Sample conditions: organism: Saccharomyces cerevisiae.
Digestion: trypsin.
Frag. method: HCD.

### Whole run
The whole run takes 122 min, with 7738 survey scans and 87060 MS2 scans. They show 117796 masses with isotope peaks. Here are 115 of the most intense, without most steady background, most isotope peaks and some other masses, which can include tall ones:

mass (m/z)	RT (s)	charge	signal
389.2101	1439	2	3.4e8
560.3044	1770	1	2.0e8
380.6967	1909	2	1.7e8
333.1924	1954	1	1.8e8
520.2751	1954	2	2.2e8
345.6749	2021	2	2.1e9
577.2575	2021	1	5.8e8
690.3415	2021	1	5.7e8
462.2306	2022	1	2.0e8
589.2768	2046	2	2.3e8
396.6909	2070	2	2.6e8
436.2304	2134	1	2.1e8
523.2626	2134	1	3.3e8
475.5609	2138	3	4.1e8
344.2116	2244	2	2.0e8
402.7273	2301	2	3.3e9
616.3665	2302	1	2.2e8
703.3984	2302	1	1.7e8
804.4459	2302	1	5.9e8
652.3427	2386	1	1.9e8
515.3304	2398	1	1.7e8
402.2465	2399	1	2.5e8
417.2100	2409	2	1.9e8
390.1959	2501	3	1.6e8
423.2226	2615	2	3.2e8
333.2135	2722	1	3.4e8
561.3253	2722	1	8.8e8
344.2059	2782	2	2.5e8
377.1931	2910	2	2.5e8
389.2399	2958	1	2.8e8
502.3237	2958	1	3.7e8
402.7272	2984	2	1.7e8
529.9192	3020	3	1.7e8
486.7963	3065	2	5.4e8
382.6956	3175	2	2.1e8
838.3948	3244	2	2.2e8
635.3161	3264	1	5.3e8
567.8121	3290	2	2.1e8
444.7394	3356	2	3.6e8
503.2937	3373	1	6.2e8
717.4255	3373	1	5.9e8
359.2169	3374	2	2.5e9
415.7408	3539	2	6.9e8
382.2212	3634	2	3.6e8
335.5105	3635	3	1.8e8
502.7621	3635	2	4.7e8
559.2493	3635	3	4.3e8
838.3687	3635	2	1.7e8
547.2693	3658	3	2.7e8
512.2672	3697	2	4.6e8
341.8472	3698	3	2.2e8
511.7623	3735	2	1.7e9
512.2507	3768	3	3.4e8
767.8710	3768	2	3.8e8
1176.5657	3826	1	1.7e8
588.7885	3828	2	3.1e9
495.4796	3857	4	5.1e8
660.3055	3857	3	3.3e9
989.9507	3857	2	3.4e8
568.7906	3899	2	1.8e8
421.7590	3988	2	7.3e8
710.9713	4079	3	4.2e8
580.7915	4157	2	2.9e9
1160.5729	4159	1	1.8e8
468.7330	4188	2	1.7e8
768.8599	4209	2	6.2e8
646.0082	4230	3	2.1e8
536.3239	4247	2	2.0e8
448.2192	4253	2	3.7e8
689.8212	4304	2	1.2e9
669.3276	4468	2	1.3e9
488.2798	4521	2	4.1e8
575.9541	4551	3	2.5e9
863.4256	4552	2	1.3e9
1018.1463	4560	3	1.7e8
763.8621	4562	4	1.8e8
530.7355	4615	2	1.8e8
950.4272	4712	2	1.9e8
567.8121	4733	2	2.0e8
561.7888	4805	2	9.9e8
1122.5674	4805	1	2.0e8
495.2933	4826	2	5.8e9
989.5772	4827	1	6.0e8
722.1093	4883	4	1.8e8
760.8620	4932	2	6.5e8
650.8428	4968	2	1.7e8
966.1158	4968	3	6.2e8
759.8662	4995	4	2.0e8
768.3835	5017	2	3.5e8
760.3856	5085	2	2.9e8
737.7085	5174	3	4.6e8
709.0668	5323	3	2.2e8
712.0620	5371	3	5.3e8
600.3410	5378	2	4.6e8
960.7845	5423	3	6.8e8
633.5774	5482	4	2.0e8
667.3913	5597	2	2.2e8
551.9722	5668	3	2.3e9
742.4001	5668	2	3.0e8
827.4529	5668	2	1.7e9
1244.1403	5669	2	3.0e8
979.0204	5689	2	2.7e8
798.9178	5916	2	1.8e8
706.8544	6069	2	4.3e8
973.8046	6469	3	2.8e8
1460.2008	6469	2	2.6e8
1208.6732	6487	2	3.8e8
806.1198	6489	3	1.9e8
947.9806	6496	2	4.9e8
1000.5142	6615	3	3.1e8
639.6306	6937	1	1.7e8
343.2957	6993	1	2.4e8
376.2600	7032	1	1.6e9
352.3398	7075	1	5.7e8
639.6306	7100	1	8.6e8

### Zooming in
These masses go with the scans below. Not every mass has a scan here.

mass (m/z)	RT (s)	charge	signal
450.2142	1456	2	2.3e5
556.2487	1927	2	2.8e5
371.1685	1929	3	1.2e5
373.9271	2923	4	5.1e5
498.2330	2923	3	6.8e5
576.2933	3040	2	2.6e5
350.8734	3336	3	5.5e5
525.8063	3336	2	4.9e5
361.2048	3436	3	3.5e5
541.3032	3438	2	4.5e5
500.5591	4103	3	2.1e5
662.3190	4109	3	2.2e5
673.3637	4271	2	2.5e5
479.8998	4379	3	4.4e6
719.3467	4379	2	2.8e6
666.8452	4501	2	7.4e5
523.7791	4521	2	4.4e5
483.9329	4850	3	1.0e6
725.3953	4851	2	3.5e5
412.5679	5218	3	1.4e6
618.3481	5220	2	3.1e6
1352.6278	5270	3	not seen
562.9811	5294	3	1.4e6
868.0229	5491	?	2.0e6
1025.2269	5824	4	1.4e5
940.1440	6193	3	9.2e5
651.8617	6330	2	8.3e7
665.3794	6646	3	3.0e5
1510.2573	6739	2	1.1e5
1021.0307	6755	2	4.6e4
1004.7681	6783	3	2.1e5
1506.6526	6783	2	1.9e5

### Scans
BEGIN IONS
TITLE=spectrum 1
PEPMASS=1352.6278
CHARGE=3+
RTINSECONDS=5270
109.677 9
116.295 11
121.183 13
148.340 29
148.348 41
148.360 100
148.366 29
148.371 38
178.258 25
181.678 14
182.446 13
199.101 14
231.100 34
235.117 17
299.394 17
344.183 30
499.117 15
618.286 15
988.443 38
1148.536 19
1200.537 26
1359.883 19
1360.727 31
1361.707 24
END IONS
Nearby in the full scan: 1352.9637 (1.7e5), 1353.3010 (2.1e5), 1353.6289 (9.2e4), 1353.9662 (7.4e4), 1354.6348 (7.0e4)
Matched peaks: {"988.443": "y10", "231.100": "b2 +TE", "344.183": "b3 +I", "1148.536": "b10", "1360.727": "b12 +VL"}
Proposed sequence: TEILPHVNDEVLPAEYELNQPEPEHC[+71.0371]PGPESDMAGK
How sure: 60%

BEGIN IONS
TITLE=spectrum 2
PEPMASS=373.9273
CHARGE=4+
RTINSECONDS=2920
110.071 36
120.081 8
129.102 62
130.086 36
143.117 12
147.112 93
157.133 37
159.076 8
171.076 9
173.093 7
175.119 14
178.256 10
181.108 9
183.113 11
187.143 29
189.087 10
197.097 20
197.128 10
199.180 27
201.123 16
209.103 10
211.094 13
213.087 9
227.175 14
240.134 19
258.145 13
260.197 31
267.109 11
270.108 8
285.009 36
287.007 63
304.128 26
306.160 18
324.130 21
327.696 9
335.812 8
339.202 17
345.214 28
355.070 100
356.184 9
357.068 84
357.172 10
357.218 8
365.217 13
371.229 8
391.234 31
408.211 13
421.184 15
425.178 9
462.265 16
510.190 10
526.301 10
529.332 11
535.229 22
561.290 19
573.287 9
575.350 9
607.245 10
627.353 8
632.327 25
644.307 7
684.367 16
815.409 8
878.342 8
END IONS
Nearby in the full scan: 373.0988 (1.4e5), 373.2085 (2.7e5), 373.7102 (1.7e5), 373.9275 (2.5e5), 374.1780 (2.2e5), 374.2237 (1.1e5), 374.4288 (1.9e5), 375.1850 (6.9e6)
Matched peaks: {"147.112": "y1 +K", "260.197": "y2 +I", "526.301": "y4 +HE", "627.353": "y5 +T", "684.367": "y6 +G", "815.409": "y7 +M", "408.211": "y7²⁺", "129.102": "y1-H2O", "130.086": "y1-NH3", "371.229": "y3-H2O", "110.071": "Imm-H"}
Proposed sequence: APDAHADMGTHEIK
How sure: 90%

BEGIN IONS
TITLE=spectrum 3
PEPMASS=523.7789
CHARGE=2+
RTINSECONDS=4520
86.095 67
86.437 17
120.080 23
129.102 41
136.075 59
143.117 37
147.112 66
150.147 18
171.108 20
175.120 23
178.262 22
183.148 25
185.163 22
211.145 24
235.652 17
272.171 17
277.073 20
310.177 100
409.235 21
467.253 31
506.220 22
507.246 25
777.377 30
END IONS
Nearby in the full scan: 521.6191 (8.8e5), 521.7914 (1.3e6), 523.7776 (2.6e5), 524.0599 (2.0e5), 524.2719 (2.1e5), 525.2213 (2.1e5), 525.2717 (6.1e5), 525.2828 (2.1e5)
Matched peaks: -
Proposed sequence: not identified

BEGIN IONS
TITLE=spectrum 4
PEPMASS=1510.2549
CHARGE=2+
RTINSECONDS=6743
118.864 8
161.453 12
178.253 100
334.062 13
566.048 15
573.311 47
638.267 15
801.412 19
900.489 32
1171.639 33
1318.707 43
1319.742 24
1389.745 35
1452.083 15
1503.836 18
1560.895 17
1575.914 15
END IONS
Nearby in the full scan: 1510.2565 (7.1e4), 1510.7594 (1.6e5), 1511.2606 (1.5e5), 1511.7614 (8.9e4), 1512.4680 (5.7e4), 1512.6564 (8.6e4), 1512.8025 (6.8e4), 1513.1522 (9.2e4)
Matched peaks: {"573.311": "y5", "801.412": "y7 +LD", "900.489": "y8 +V", "1171.639": "y11 +GTL", "1318.707": "y12 +F", "1389.745": "y13 +A"}
Proposed sequence: SIETGEGIDWATGEALAFGTLVLDGQNVR
How sure: 60%

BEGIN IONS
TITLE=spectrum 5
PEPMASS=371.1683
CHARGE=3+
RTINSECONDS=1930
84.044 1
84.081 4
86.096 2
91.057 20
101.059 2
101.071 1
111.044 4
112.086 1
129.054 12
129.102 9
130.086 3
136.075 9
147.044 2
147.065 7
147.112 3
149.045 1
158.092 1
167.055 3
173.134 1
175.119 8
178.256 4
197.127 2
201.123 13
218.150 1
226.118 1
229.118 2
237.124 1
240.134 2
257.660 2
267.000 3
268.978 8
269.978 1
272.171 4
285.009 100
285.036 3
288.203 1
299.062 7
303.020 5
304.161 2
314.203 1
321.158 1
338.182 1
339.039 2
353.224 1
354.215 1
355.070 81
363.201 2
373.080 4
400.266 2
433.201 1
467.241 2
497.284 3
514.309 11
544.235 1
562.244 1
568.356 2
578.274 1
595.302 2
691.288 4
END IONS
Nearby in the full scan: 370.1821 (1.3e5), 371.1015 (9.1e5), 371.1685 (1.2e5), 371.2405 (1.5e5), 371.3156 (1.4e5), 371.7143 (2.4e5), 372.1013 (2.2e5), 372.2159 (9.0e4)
Matched peaks: {"175.119": "y1 +R", "304.161": "y2 +E", "433.201": "y3 +E", "562.244": "y4 +E", "691.288": "y5 +E", "158.092": "y1-NH3", "544.235": "y4-H2O", "84.044": "Imm-E-H2O", "84.081": "Imm-K-NH3", "112.086": "Imm-R-NH3", "136.075": "Imm-Y"}
Proposed sequence: YEKEEEER
How sure: 90%

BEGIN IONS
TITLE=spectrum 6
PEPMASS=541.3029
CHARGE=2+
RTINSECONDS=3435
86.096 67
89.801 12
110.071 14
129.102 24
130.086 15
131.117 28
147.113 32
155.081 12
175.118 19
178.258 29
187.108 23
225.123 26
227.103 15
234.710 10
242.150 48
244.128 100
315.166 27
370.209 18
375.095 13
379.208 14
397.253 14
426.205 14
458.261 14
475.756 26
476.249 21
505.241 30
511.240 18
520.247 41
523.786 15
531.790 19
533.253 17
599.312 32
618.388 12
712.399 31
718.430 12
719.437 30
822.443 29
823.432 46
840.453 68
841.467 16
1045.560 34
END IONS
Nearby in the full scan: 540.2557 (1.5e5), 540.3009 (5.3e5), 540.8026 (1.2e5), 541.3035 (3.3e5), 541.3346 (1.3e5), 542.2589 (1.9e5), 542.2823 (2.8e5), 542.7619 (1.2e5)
Matched peaks: {"147.113": "y1 +K", "397.253": "y3 +HL", "599.312": "y5 +SD", "712.399": "y6 +I", "840.453": "y7 +Q", "242.150": "b2 +LQ", "370.209": "b3 +Q", "129.102": "y1-H2O", "130.086": "y1-NH3", "822.443": "y7-H2O", "823.432": "y7-NH3", "475.756": "y8-H2O²⁺", "476.249": "y8-NH3²⁺", "225.123": "b2-NH3", "86.096": "Imm-L/I", "110.071": "Imm-H"}
Proposed sequence: LQQISDHLK
How sure: 99%

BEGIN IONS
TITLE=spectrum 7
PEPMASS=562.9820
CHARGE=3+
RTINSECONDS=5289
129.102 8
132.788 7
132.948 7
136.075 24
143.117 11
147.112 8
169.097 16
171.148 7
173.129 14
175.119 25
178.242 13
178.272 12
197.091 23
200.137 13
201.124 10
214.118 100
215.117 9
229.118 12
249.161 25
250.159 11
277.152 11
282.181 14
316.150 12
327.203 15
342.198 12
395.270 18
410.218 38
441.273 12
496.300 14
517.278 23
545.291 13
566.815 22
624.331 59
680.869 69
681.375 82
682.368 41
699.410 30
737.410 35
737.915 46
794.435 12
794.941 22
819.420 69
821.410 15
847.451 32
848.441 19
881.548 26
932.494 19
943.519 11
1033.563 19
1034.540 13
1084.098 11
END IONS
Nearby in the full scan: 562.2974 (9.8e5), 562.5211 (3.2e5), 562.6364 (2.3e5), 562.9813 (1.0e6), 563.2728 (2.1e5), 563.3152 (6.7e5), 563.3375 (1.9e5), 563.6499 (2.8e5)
Matched peaks: {"175.119": "y1 +R", "496.300": "y4 +AIH", "682.368": "y6 +AD", "819.420": "y7 +H", "410.218": "y7²⁺", "932.494": "y8 +L", "1033.563": "y9 +T", "517.278": "y9²⁺", "566.815": "y10²⁺ +V", "624.331": "y11²⁺ +D", "680.869": "y12²⁺ +L", "737.410": "y13²⁺ +I", "794.435": "y14²⁺ +N", "214.118": "b2 +VN", "327.203": "b3 +I", "197.091": "b2-NH3", "173.129": "internal VT-CO", "201.124": "internal VT", "229.118": "internal LD", "316.150": "internal DVT", "441.273": "internal ILDV", "681.375": "y12²⁺ iso1", "737.915": "y13²⁺ iso1", "794.941": "y14²⁺ iso1"}
Proposed sequence: VNILDVTLHADAIHR
How sure: 99%

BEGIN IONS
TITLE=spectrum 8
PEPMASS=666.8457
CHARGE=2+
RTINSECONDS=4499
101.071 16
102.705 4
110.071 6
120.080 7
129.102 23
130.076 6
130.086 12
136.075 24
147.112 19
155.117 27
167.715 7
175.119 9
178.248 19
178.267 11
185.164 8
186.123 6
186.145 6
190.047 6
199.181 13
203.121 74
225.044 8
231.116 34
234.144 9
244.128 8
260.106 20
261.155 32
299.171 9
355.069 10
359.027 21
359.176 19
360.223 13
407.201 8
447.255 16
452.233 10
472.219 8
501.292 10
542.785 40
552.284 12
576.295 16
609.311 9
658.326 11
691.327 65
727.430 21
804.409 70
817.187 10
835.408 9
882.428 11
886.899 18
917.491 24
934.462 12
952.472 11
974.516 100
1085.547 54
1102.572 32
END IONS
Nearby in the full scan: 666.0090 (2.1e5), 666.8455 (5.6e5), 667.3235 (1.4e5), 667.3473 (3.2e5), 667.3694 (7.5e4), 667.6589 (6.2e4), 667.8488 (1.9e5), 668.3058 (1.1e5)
Matched peaks: {"147.112": "y1 +K", "261.155": "y2 +N", "360.223": "y3 +V", "447.255": "y4 +S", "576.295": "y5 +E", "691.327": "y6 +D", "804.409": "y7 +I", "917.491": "y8 +L", "974.516": "y9 +G", "1102.572": "y10 +Q", "231.116": "b2 +VM", "359.176": "b3 +Q", "129.102": "y1-H2O", "130.086": "y1-NH3", "244.128": "y2-NH3", "1085.547": "y10-NH3", "542.785": "y10-H2O²⁺", "203.121": "a2", "658.326": "prec-NH3²⁺", "260.106": "internal MQ", "299.171": "internal QGL", "101.071": "Imm-Q"}
Proposed sequence: VMQGLIDESVNK
How sure: 99%

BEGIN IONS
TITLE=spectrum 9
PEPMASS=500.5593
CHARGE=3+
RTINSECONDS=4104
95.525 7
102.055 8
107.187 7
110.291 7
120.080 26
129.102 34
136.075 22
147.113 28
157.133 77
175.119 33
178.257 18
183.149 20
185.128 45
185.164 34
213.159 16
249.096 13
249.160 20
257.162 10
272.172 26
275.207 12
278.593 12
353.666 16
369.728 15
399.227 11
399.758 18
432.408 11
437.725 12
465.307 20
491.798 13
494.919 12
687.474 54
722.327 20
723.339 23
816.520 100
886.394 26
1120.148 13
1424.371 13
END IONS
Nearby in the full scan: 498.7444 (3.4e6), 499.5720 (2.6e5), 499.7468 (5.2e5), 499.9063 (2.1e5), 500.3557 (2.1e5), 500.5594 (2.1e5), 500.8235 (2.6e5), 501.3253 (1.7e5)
Matched peaks: -
Proposed sequence: none found

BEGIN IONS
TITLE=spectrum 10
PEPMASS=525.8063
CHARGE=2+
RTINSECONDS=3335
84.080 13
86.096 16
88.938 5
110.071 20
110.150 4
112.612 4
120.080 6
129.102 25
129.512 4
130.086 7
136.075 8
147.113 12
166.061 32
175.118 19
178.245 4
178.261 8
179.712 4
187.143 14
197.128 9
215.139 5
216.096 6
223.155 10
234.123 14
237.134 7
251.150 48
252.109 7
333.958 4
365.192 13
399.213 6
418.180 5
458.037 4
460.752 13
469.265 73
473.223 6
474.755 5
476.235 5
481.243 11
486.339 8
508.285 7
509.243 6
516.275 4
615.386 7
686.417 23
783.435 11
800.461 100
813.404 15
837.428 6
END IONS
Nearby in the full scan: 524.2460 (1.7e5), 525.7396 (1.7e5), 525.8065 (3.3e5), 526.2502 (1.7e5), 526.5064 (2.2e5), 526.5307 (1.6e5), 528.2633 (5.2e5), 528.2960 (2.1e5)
Matched peaks: {"175.118": "y1 +R", "486.339": "y4 +VLV", "615.386": "y5 +E", "686.417": "y6 +A", "800.461": "y7 +N", "469.265": "y8²⁺ +H", "251.150": "b2 +IH", "365.192": "b3 +N", "783.435": "y7-NH3", "460.752": "y8-NH3²⁺", "223.155": "a2", "252.109": "internal HN", "86.096": "Imm-L/I", "110.071": "Imm-H"}
Proposed sequence: IHNAEVLVR
How sure: 99%

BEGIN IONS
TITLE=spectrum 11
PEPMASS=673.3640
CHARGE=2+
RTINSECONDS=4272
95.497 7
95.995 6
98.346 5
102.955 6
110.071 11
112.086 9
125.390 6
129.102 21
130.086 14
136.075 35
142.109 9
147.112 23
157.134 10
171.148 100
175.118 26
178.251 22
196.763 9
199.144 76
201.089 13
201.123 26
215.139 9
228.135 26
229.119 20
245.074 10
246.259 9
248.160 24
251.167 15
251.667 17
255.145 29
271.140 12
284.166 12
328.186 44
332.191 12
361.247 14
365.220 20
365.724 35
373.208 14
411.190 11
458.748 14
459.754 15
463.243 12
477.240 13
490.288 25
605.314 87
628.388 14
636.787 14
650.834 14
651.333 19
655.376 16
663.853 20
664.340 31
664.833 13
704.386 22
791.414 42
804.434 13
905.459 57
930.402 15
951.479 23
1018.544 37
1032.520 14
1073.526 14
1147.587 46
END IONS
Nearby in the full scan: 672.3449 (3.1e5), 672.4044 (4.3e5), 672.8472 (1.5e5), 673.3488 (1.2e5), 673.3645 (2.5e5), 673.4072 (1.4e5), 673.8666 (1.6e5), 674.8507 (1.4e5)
Matched peaks: {"147.112": "y1 +K", "248.160": "y2 +T", "361.247": "y3 +I", "490.288": "y4 +E", "605.314": "y5 +N[Deamidated]", "704.386": "y6 +V", "791.414": "y7 +S", "905.459": "y8 +N", "1018.544": "y9 +L", "1147.587": "y10 +E", "199.144": "b2 +VV", "328.186": "b3 +E", "129.102": "y1-H2O", "130.086": "y1-NH3", "171.148": "a2", "201.123": "internal VE-CO", "215.139": "internal IT", "228.135": "internal LN", "229.119": "internal VE"}
Proposed sequence: VVELNSVN[Deamidated]EITK
How sure: 99%

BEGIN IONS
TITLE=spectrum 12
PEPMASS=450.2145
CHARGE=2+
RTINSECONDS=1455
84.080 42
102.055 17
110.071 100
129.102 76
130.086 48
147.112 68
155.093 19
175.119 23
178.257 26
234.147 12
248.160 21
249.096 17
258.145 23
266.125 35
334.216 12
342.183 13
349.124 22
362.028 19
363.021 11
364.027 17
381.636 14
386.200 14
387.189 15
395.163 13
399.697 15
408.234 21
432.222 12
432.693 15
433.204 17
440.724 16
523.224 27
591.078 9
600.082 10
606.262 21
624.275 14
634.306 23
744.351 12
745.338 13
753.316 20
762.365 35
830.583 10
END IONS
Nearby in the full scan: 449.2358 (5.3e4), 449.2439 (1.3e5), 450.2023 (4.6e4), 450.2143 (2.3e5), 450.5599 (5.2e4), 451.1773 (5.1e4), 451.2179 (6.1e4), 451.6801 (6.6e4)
Matched peaks: {"147.112": "y1 +K", "634.306": "y5", "762.365": "y6 +Q", "266.125": "b2 +HQ", "395.163": "b3 +E", "523.224": "b4 +Q", "624.275": "b5 +T", "753.316": "b6 +E", "129.102": "y1-H2O", "130.086": "y1-NH3", "258.145": "y2-H2O", "744.351": "y6-H2O", "745.338": "y6-NH3", "249.096": "b2-NH3", "606.262": "b5-H2O", "84.080": "Imm-K-NH3", "102.055": "Imm-E", "110.071": "Imm-H"}
Proposed sequence: HQEQTEK
How sure: 99%

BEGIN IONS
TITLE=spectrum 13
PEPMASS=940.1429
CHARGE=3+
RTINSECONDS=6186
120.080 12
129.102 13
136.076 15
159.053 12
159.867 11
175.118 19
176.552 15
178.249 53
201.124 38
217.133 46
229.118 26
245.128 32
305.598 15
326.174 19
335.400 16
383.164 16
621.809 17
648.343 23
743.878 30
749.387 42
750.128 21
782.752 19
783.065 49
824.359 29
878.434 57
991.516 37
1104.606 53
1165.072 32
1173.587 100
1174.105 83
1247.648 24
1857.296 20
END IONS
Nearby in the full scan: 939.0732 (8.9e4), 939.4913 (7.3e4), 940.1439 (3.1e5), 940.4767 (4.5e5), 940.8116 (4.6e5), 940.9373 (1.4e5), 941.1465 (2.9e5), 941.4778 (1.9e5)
Matched peaks: {"175.118": "y1 +R", "648.343": "y6", "749.387": "y7 +T", "878.434": "y8 +E", "991.516": "y9 +I", "1104.606": "y10 +L", "1173.587": "y20²⁺", "229.118": "b2 +DL", "326.174": "b3 +P", "1165.072": "y20-NH3²⁺", "201.124": "a2", "217.133": "internal PF-CO", "245.128": "internal PF", "120.080": "Imm-F", "136.076": "Imm-Y"}
Proposed sequence: DLPFPLENQHNFYVLIETSGSNKR
How sure: 90%

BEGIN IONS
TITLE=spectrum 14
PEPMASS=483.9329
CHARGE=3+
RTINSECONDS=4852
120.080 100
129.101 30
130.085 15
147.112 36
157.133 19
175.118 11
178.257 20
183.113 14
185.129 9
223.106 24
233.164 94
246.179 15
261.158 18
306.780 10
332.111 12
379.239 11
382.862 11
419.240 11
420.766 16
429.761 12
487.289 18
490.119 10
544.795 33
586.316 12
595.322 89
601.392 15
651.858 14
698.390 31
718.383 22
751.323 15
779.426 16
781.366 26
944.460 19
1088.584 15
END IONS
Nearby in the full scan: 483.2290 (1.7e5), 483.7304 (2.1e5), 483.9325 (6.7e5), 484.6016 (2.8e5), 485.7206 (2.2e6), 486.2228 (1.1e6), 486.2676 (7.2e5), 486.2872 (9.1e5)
Matched peaks: {"147.112": "y1 +K", "246.179": "y2 +V", "601.392": "y5 +LEI", "429.761": "y7²⁺ +EK", "487.289": "y8²⁺ +D", "1088.584": "y9 +N[Deamidated]", "544.795": "y9²⁺", "595.322": "y10²⁺ +T", "651.858": "y11²⁺ +L", "261.158": "b2 +FL", "129.101": "y1-H2O", "130.085": "y1-NH3", "420.766": "y7-H2O²⁺", "586.316": "y10-H2O²⁺", "944.460": "b8-H2O", "233.164": "a2", "332.111": "internal TN[Deamidated]D", "120.080": "Imm-F"}
Proposed sequence: FLTN[Deamidated]DEKLEIVK
How sure: 98%

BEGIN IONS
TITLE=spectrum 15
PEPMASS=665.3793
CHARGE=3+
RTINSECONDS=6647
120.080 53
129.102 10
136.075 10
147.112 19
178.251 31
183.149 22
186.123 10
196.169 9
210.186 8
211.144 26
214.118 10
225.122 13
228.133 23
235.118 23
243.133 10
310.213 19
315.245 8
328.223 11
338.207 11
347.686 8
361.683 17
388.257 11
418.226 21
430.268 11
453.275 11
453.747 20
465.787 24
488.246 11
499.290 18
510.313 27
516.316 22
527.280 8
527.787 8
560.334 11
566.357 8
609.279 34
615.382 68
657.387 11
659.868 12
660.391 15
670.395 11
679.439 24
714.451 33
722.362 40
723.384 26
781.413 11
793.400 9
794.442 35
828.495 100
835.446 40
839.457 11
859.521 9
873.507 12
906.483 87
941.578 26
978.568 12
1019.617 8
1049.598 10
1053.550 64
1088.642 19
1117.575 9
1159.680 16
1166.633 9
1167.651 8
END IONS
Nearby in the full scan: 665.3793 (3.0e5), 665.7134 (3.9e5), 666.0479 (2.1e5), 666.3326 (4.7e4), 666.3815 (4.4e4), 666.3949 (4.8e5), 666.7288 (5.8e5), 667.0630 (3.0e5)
Matched peaks: {"147.112": "y1 +K", "388.257": "y3 +QL", "516.316": "y4 +Q", "615.382": "y5 +V", "714.451": "y6 +V", "828.495": "y7 +N", "941.578": "y8 +L", "1088.642": "y9 +F", "1159.680": "y10 +A", "235.118": "b2 +PH", "609.279": "b5 +PNY", "722.362": "b6 +I", "361.683": "b6²⁺", "835.446": "b7 +L", "418.226": "b7²⁺", "906.483": "b8 +A", "453.747": "b8²⁺", "1053.550": "b9 +F", "527.280": "b9²⁺", "1166.633": "b10 +L", "129.102": "y1-H2O", "499.290": "y4-NH3", "186.123": "internal NV-CO", "214.118": "internal NV", "228.133": "internal LN", "120.080": "Imm-F", "136.075": "Imm-Y"}
Proposed sequence: PHPNYILAFLNVVQQLK
How sure: 99%

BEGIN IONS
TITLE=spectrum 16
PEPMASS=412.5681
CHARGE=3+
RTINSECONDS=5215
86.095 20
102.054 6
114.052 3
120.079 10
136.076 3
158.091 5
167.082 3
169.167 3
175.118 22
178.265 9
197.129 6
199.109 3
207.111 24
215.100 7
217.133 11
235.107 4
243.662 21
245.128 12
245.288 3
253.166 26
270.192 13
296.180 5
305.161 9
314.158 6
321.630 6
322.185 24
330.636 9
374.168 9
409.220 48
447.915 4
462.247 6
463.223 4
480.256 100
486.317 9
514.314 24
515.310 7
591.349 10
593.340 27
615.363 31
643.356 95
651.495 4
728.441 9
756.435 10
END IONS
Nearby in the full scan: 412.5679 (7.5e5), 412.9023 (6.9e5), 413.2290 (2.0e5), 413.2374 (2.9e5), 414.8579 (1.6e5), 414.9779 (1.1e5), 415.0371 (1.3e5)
Matched peaks: {"175.118": "y1 +R", "322.185": "y2 +F", "409.220": "y3 +S", "480.256": "y4 +A", "593.340": "y5 +I", "270.192": "b2 +LR", "514.314": "b4 +PF", "643.356": "b5 +E", "756.435": "b6 +I", "158.091": "y1-NH3", "305.161": "y2-NH3", "462.247": "y4-H2O", "253.166": "b2-NH3", "486.317": "a4", "615.363": "a5", "728.441": "a6", "207.111": "internal SF-CO", "217.133": "internal PF-CO", "235.107": "internal SF", "245.128": "internal PF", "374.168": "internal PFE", "86.095": "Imm-L/I", "102.054": "Imm-E", "120.079": "Imm-F"}
Proposed sequence: LRPFEIASFR
How sure: 99%

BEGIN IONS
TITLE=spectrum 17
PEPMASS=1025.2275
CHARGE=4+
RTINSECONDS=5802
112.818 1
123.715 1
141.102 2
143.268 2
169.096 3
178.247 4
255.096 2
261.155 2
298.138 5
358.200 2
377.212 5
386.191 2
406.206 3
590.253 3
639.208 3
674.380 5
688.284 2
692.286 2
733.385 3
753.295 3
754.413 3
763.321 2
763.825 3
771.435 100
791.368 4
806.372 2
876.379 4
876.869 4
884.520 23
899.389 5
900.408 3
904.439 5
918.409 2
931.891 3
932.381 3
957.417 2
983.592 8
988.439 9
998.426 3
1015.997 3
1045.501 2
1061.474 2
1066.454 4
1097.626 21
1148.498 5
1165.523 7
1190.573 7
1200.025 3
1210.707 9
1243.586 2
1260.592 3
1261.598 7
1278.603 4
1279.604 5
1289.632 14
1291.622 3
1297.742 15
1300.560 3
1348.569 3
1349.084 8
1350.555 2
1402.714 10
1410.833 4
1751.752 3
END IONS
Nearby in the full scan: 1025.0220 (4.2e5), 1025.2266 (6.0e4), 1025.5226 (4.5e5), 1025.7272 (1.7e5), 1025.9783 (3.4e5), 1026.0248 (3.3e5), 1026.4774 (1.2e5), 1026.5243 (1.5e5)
Matched peaks: {"406.206": "y4", "988.439": "y10", "763.321": "y14²⁺", "1751.752": "y16 +PE", "876.379": "y16²⁺", "1200.025": "y21²⁺", "1348.569": "y24²⁺ +PAE", "899.389": "y24³⁺", "386.191": "b3 +[+42.0106]-TEI", "733.385": "b6 +LPH", "1190.573": "b10", "1289.632": "b11 +V", "1402.714": "b12 +L", "590.253": "y6-H2O", "931.891": "y17-NH3²⁺", "255.096": "b2-H2O", "1278.603": "b22-NH3²⁺", "358.200": "a3", "298.138": "internal PAE", "763.825": "y14²⁺ iso1"}
Proposed sequence: [+42.0106]-TEILPHVNDEVLPAEYELNQPEPEHC[+71.0371]PGPESDMAGK
How sure: 90%

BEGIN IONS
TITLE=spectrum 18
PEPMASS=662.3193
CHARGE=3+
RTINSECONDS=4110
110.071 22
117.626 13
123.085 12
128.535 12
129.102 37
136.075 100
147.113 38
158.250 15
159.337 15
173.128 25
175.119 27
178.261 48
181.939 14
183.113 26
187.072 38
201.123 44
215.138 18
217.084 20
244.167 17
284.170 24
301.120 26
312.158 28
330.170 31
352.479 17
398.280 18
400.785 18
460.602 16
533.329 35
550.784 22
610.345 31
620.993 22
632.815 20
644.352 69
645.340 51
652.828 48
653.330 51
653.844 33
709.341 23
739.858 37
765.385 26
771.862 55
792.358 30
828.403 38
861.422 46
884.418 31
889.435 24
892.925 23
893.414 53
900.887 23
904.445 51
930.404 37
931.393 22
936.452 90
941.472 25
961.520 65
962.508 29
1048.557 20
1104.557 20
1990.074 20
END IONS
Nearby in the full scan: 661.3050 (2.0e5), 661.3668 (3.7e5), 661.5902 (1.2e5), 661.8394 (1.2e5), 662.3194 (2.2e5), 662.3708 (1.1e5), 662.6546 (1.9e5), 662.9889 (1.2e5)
Matched peaks: {"175.119": "y1 +R", "610.345": "y5", "632.815": "y10²⁺", "771.862": "y12²⁺ +YD", "828.403": "y13²⁺ +L", "892.925": "y14²⁺ +E", "936.452": "y15²⁺ +S", "201.123": "b2 +IS", "330.170": "b3 +E", "739.858": "y12-CH4SO²⁺", "884.418": "y14-NH3²⁺", "904.445": "y15-CH4SO²⁺", "183.113": "b2-H2O", "312.158": "b3-H2O", "173.128": "a2", "110.071": "Imm-H", "136.075": "Imm-Y"}
Proposed sequence: ISELYDTM[Oxidation]KYDALHNR
How sure: 90%

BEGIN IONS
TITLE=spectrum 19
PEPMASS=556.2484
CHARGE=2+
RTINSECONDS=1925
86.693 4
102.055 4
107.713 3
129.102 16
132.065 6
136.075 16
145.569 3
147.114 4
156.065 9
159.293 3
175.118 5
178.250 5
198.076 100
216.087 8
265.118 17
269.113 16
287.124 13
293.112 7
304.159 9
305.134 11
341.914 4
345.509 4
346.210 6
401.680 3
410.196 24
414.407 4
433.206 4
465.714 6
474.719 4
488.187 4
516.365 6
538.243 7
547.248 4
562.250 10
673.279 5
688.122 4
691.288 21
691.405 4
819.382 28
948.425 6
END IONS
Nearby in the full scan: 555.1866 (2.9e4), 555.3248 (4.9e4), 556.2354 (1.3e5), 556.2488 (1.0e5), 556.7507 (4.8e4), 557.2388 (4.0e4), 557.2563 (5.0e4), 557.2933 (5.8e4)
Same neutral mass as scan 5, in a different charge state and at about the same time. Shared peaks include scan 5's y1, y2, y3, y4 and y5.
Matched peaks: {"175.118": "y1 +R", "304.159": "y2 +E", "433.206": "y3 +E", "562.250": "y4 +E", "691.288": "y5 +E", "819.382": "y6 +K", "410.196": "y6²⁺", "948.425": "y7 +E", "474.719": "y7²⁺", "293.112": "b2 +YE", "673.279": "y5-H2O", "401.680": "y6-NH3²⁺", "465.714": "y7-H2O²⁺", "265.118": "a2", "547.248": "prec-H2O²⁺", "102.055": "Imm-E", "136.075": "Imm-Y"}
Proposed sequence: YEKEEEER
How sure: 99%

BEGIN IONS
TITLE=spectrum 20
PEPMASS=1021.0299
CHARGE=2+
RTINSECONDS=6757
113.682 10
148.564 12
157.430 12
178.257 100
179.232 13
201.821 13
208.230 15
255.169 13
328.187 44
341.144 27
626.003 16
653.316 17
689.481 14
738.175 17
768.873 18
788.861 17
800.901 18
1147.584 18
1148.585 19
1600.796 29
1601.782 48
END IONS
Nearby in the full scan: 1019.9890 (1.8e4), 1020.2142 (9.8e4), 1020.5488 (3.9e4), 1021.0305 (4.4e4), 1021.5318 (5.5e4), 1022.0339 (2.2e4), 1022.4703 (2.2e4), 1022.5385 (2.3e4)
Matched peaks: {"1147.584": "y9", "1600.796": "y13", "800.901": "y13²⁺", "328.187": "b3 +VDL", "341.144": "internal PQD", "1148.585": "y9 iso1"}
Proposed sequence: VDLLPQDLYYDLAEFVK
How sure: 60%

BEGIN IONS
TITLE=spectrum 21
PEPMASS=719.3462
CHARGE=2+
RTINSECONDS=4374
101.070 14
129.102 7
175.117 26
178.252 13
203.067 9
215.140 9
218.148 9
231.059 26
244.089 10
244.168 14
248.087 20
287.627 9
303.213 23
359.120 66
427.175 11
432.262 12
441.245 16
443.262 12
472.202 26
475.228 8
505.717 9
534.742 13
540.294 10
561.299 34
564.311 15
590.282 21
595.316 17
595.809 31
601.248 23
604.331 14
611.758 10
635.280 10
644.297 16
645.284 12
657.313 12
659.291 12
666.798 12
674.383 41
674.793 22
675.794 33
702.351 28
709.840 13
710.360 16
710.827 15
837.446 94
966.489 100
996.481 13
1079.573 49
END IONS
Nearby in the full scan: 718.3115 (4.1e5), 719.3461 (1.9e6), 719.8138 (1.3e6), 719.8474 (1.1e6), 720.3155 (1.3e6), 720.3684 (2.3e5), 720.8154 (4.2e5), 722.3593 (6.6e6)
Matched peaks: {"175.117": "y1 +R", "303.213": "y2 +K", "432.262": "y3 +E", "561.299": "y4 +E", "674.383": "y5 +L", "837.446": "y6 +Y", "966.489": "y7 +E", "1079.573": "y8 +L", "540.294": "y8²⁺", "231.059": "b2 +DD", "359.120": "b3 +Q", "472.202": "b4 +L", "601.248": "b5 +E", "595.316": "y9-H2O²⁺", "595.809": "y9-NH3²⁺", "203.067": "a2", "710.827": "prec-NH3²⁺", "101.070": "Imm-Q"}
Proposed sequence: DDQLEYLEEKR
How sure: 99%

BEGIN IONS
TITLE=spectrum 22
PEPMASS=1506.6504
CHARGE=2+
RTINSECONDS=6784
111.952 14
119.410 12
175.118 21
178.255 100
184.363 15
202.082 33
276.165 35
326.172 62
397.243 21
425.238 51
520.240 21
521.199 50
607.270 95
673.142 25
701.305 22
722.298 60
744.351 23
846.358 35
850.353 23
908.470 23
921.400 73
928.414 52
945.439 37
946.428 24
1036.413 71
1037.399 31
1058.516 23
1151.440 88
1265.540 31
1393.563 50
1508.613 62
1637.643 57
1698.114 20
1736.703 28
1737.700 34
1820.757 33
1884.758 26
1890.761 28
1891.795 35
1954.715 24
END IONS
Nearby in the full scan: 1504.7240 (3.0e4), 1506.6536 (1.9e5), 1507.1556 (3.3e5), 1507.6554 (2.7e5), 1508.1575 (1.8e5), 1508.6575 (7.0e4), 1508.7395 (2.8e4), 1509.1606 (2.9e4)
Matched peaks: {"175.118": "y1 +R", "276.165": "y2 +T", "520.240": "y4 +DE", "607.270": "y5 +S", "722.298": "y6 +D", "850.353": "y7 +Q", "921.400": "y8 +A", "1036.413": "y9 +D", "1151.440": "y10 +D", "1393.563": "y12 +EL", "1508.613": "y13 +D", "1637.643": "y14 +E", "1736.703": "y15 +V", "202.082": "b2 +NS", "521.199": "b5 +GFD", "846.358": "b8 +PLD", "945.439": "b9 +V", "1058.516": "b10 +L", "928.414": "b9-NH3", "326.172": "internal DPL", "425.238": "internal PLDV", "1737.700": "y15 iso1"}
Proposed sequence: NSGFDPLDVLAM[Oxidation]VEDELDDAQDSDETR
How sure: 99%

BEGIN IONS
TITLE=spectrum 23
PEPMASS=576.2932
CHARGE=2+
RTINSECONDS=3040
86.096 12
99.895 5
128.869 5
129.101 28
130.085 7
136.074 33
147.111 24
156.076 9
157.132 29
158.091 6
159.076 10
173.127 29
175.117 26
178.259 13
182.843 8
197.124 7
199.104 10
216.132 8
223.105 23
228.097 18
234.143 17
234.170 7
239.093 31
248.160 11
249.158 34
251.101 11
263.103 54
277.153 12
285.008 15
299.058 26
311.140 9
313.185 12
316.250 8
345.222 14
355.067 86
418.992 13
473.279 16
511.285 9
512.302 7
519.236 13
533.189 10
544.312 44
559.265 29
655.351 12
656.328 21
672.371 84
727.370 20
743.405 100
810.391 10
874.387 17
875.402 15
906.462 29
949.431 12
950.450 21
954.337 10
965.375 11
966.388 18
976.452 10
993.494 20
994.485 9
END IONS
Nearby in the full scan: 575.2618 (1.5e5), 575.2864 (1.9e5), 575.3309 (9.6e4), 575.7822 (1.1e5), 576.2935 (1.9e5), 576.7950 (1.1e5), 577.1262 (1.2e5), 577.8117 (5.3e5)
Matched peaks: {"175.117": "y1 +R", "345.222": "y3 +AV", "473.279": "y4 +Q", "544.312": "y5 +A", "672.371": "y6 +Q", "743.405": "y7 +A", "906.462": "y8 +Y", "993.494": "y9 +S", "159.076": "b2 +AS", "158.091": "y1-NH3", "655.351": "y6-NH3", "228.097": "b3-H2O", "136.074": "Imm-Y"}
Proposed sequence: ASSYAQAQAVR
How sure: 99%

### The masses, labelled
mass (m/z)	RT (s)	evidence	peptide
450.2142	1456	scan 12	HQEQTEK
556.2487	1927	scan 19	YEKEEEER
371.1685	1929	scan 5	YEKEEEER
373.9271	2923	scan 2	APDAHADMGTHEIK
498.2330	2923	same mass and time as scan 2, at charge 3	APDAHADMGTHEIK
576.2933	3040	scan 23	ASSYAQAQAVR
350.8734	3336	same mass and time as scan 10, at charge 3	IHNAEVLVR
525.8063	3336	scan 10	IHNAEVLVR
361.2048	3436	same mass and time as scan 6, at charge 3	LQQISDHLK
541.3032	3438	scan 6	LQQISDHLK
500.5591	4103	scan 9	unassigned
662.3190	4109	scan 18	ISELYDTM[Oxidation]KYDALHNR
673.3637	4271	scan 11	VVELNSVN[Deamidated]EITK
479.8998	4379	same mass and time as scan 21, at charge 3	DDQLEYLEEKR
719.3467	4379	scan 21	DDQLEYLEEKR
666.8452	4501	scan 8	VMQGLIDESVNK
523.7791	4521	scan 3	unassigned
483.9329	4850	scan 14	FLTN[Deamidated]DEKLEIVK
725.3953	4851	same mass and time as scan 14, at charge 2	FLTN[Deamidated]DEKLEIVK
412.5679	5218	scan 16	LRPFEIASFR
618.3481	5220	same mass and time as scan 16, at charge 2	LRPFEIASFR
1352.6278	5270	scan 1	TEILPHVNDEVLPAEYELNQPEPEHC[+71.0371]PGPESDMAGK (uncertain)
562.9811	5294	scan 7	VNILDVTLHADAIHR
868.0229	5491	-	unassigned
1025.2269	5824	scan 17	[+42.0106]-TEILPHVNDEVLPAEYELNQPEPEHC[+71.0371]PGPESDMAGK
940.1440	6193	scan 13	DLPFPLENQHNFYVLIETSGSNKR
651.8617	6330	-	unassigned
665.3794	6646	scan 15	PHPNYILAFLNVVQQLK
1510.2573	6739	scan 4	SIETGEGIDWATGEALAFGTLVLDGQNVR (uncertain)
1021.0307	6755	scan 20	VDLLPQDLYYDLAEFVK (uncertain)
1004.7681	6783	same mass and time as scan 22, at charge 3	NSGFDPLDVLAM[Oxidation]VEDELDDAQDSDETR
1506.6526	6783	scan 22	NSGFDPLDVLAM[Oxidation]VEDELDDAQDSDETR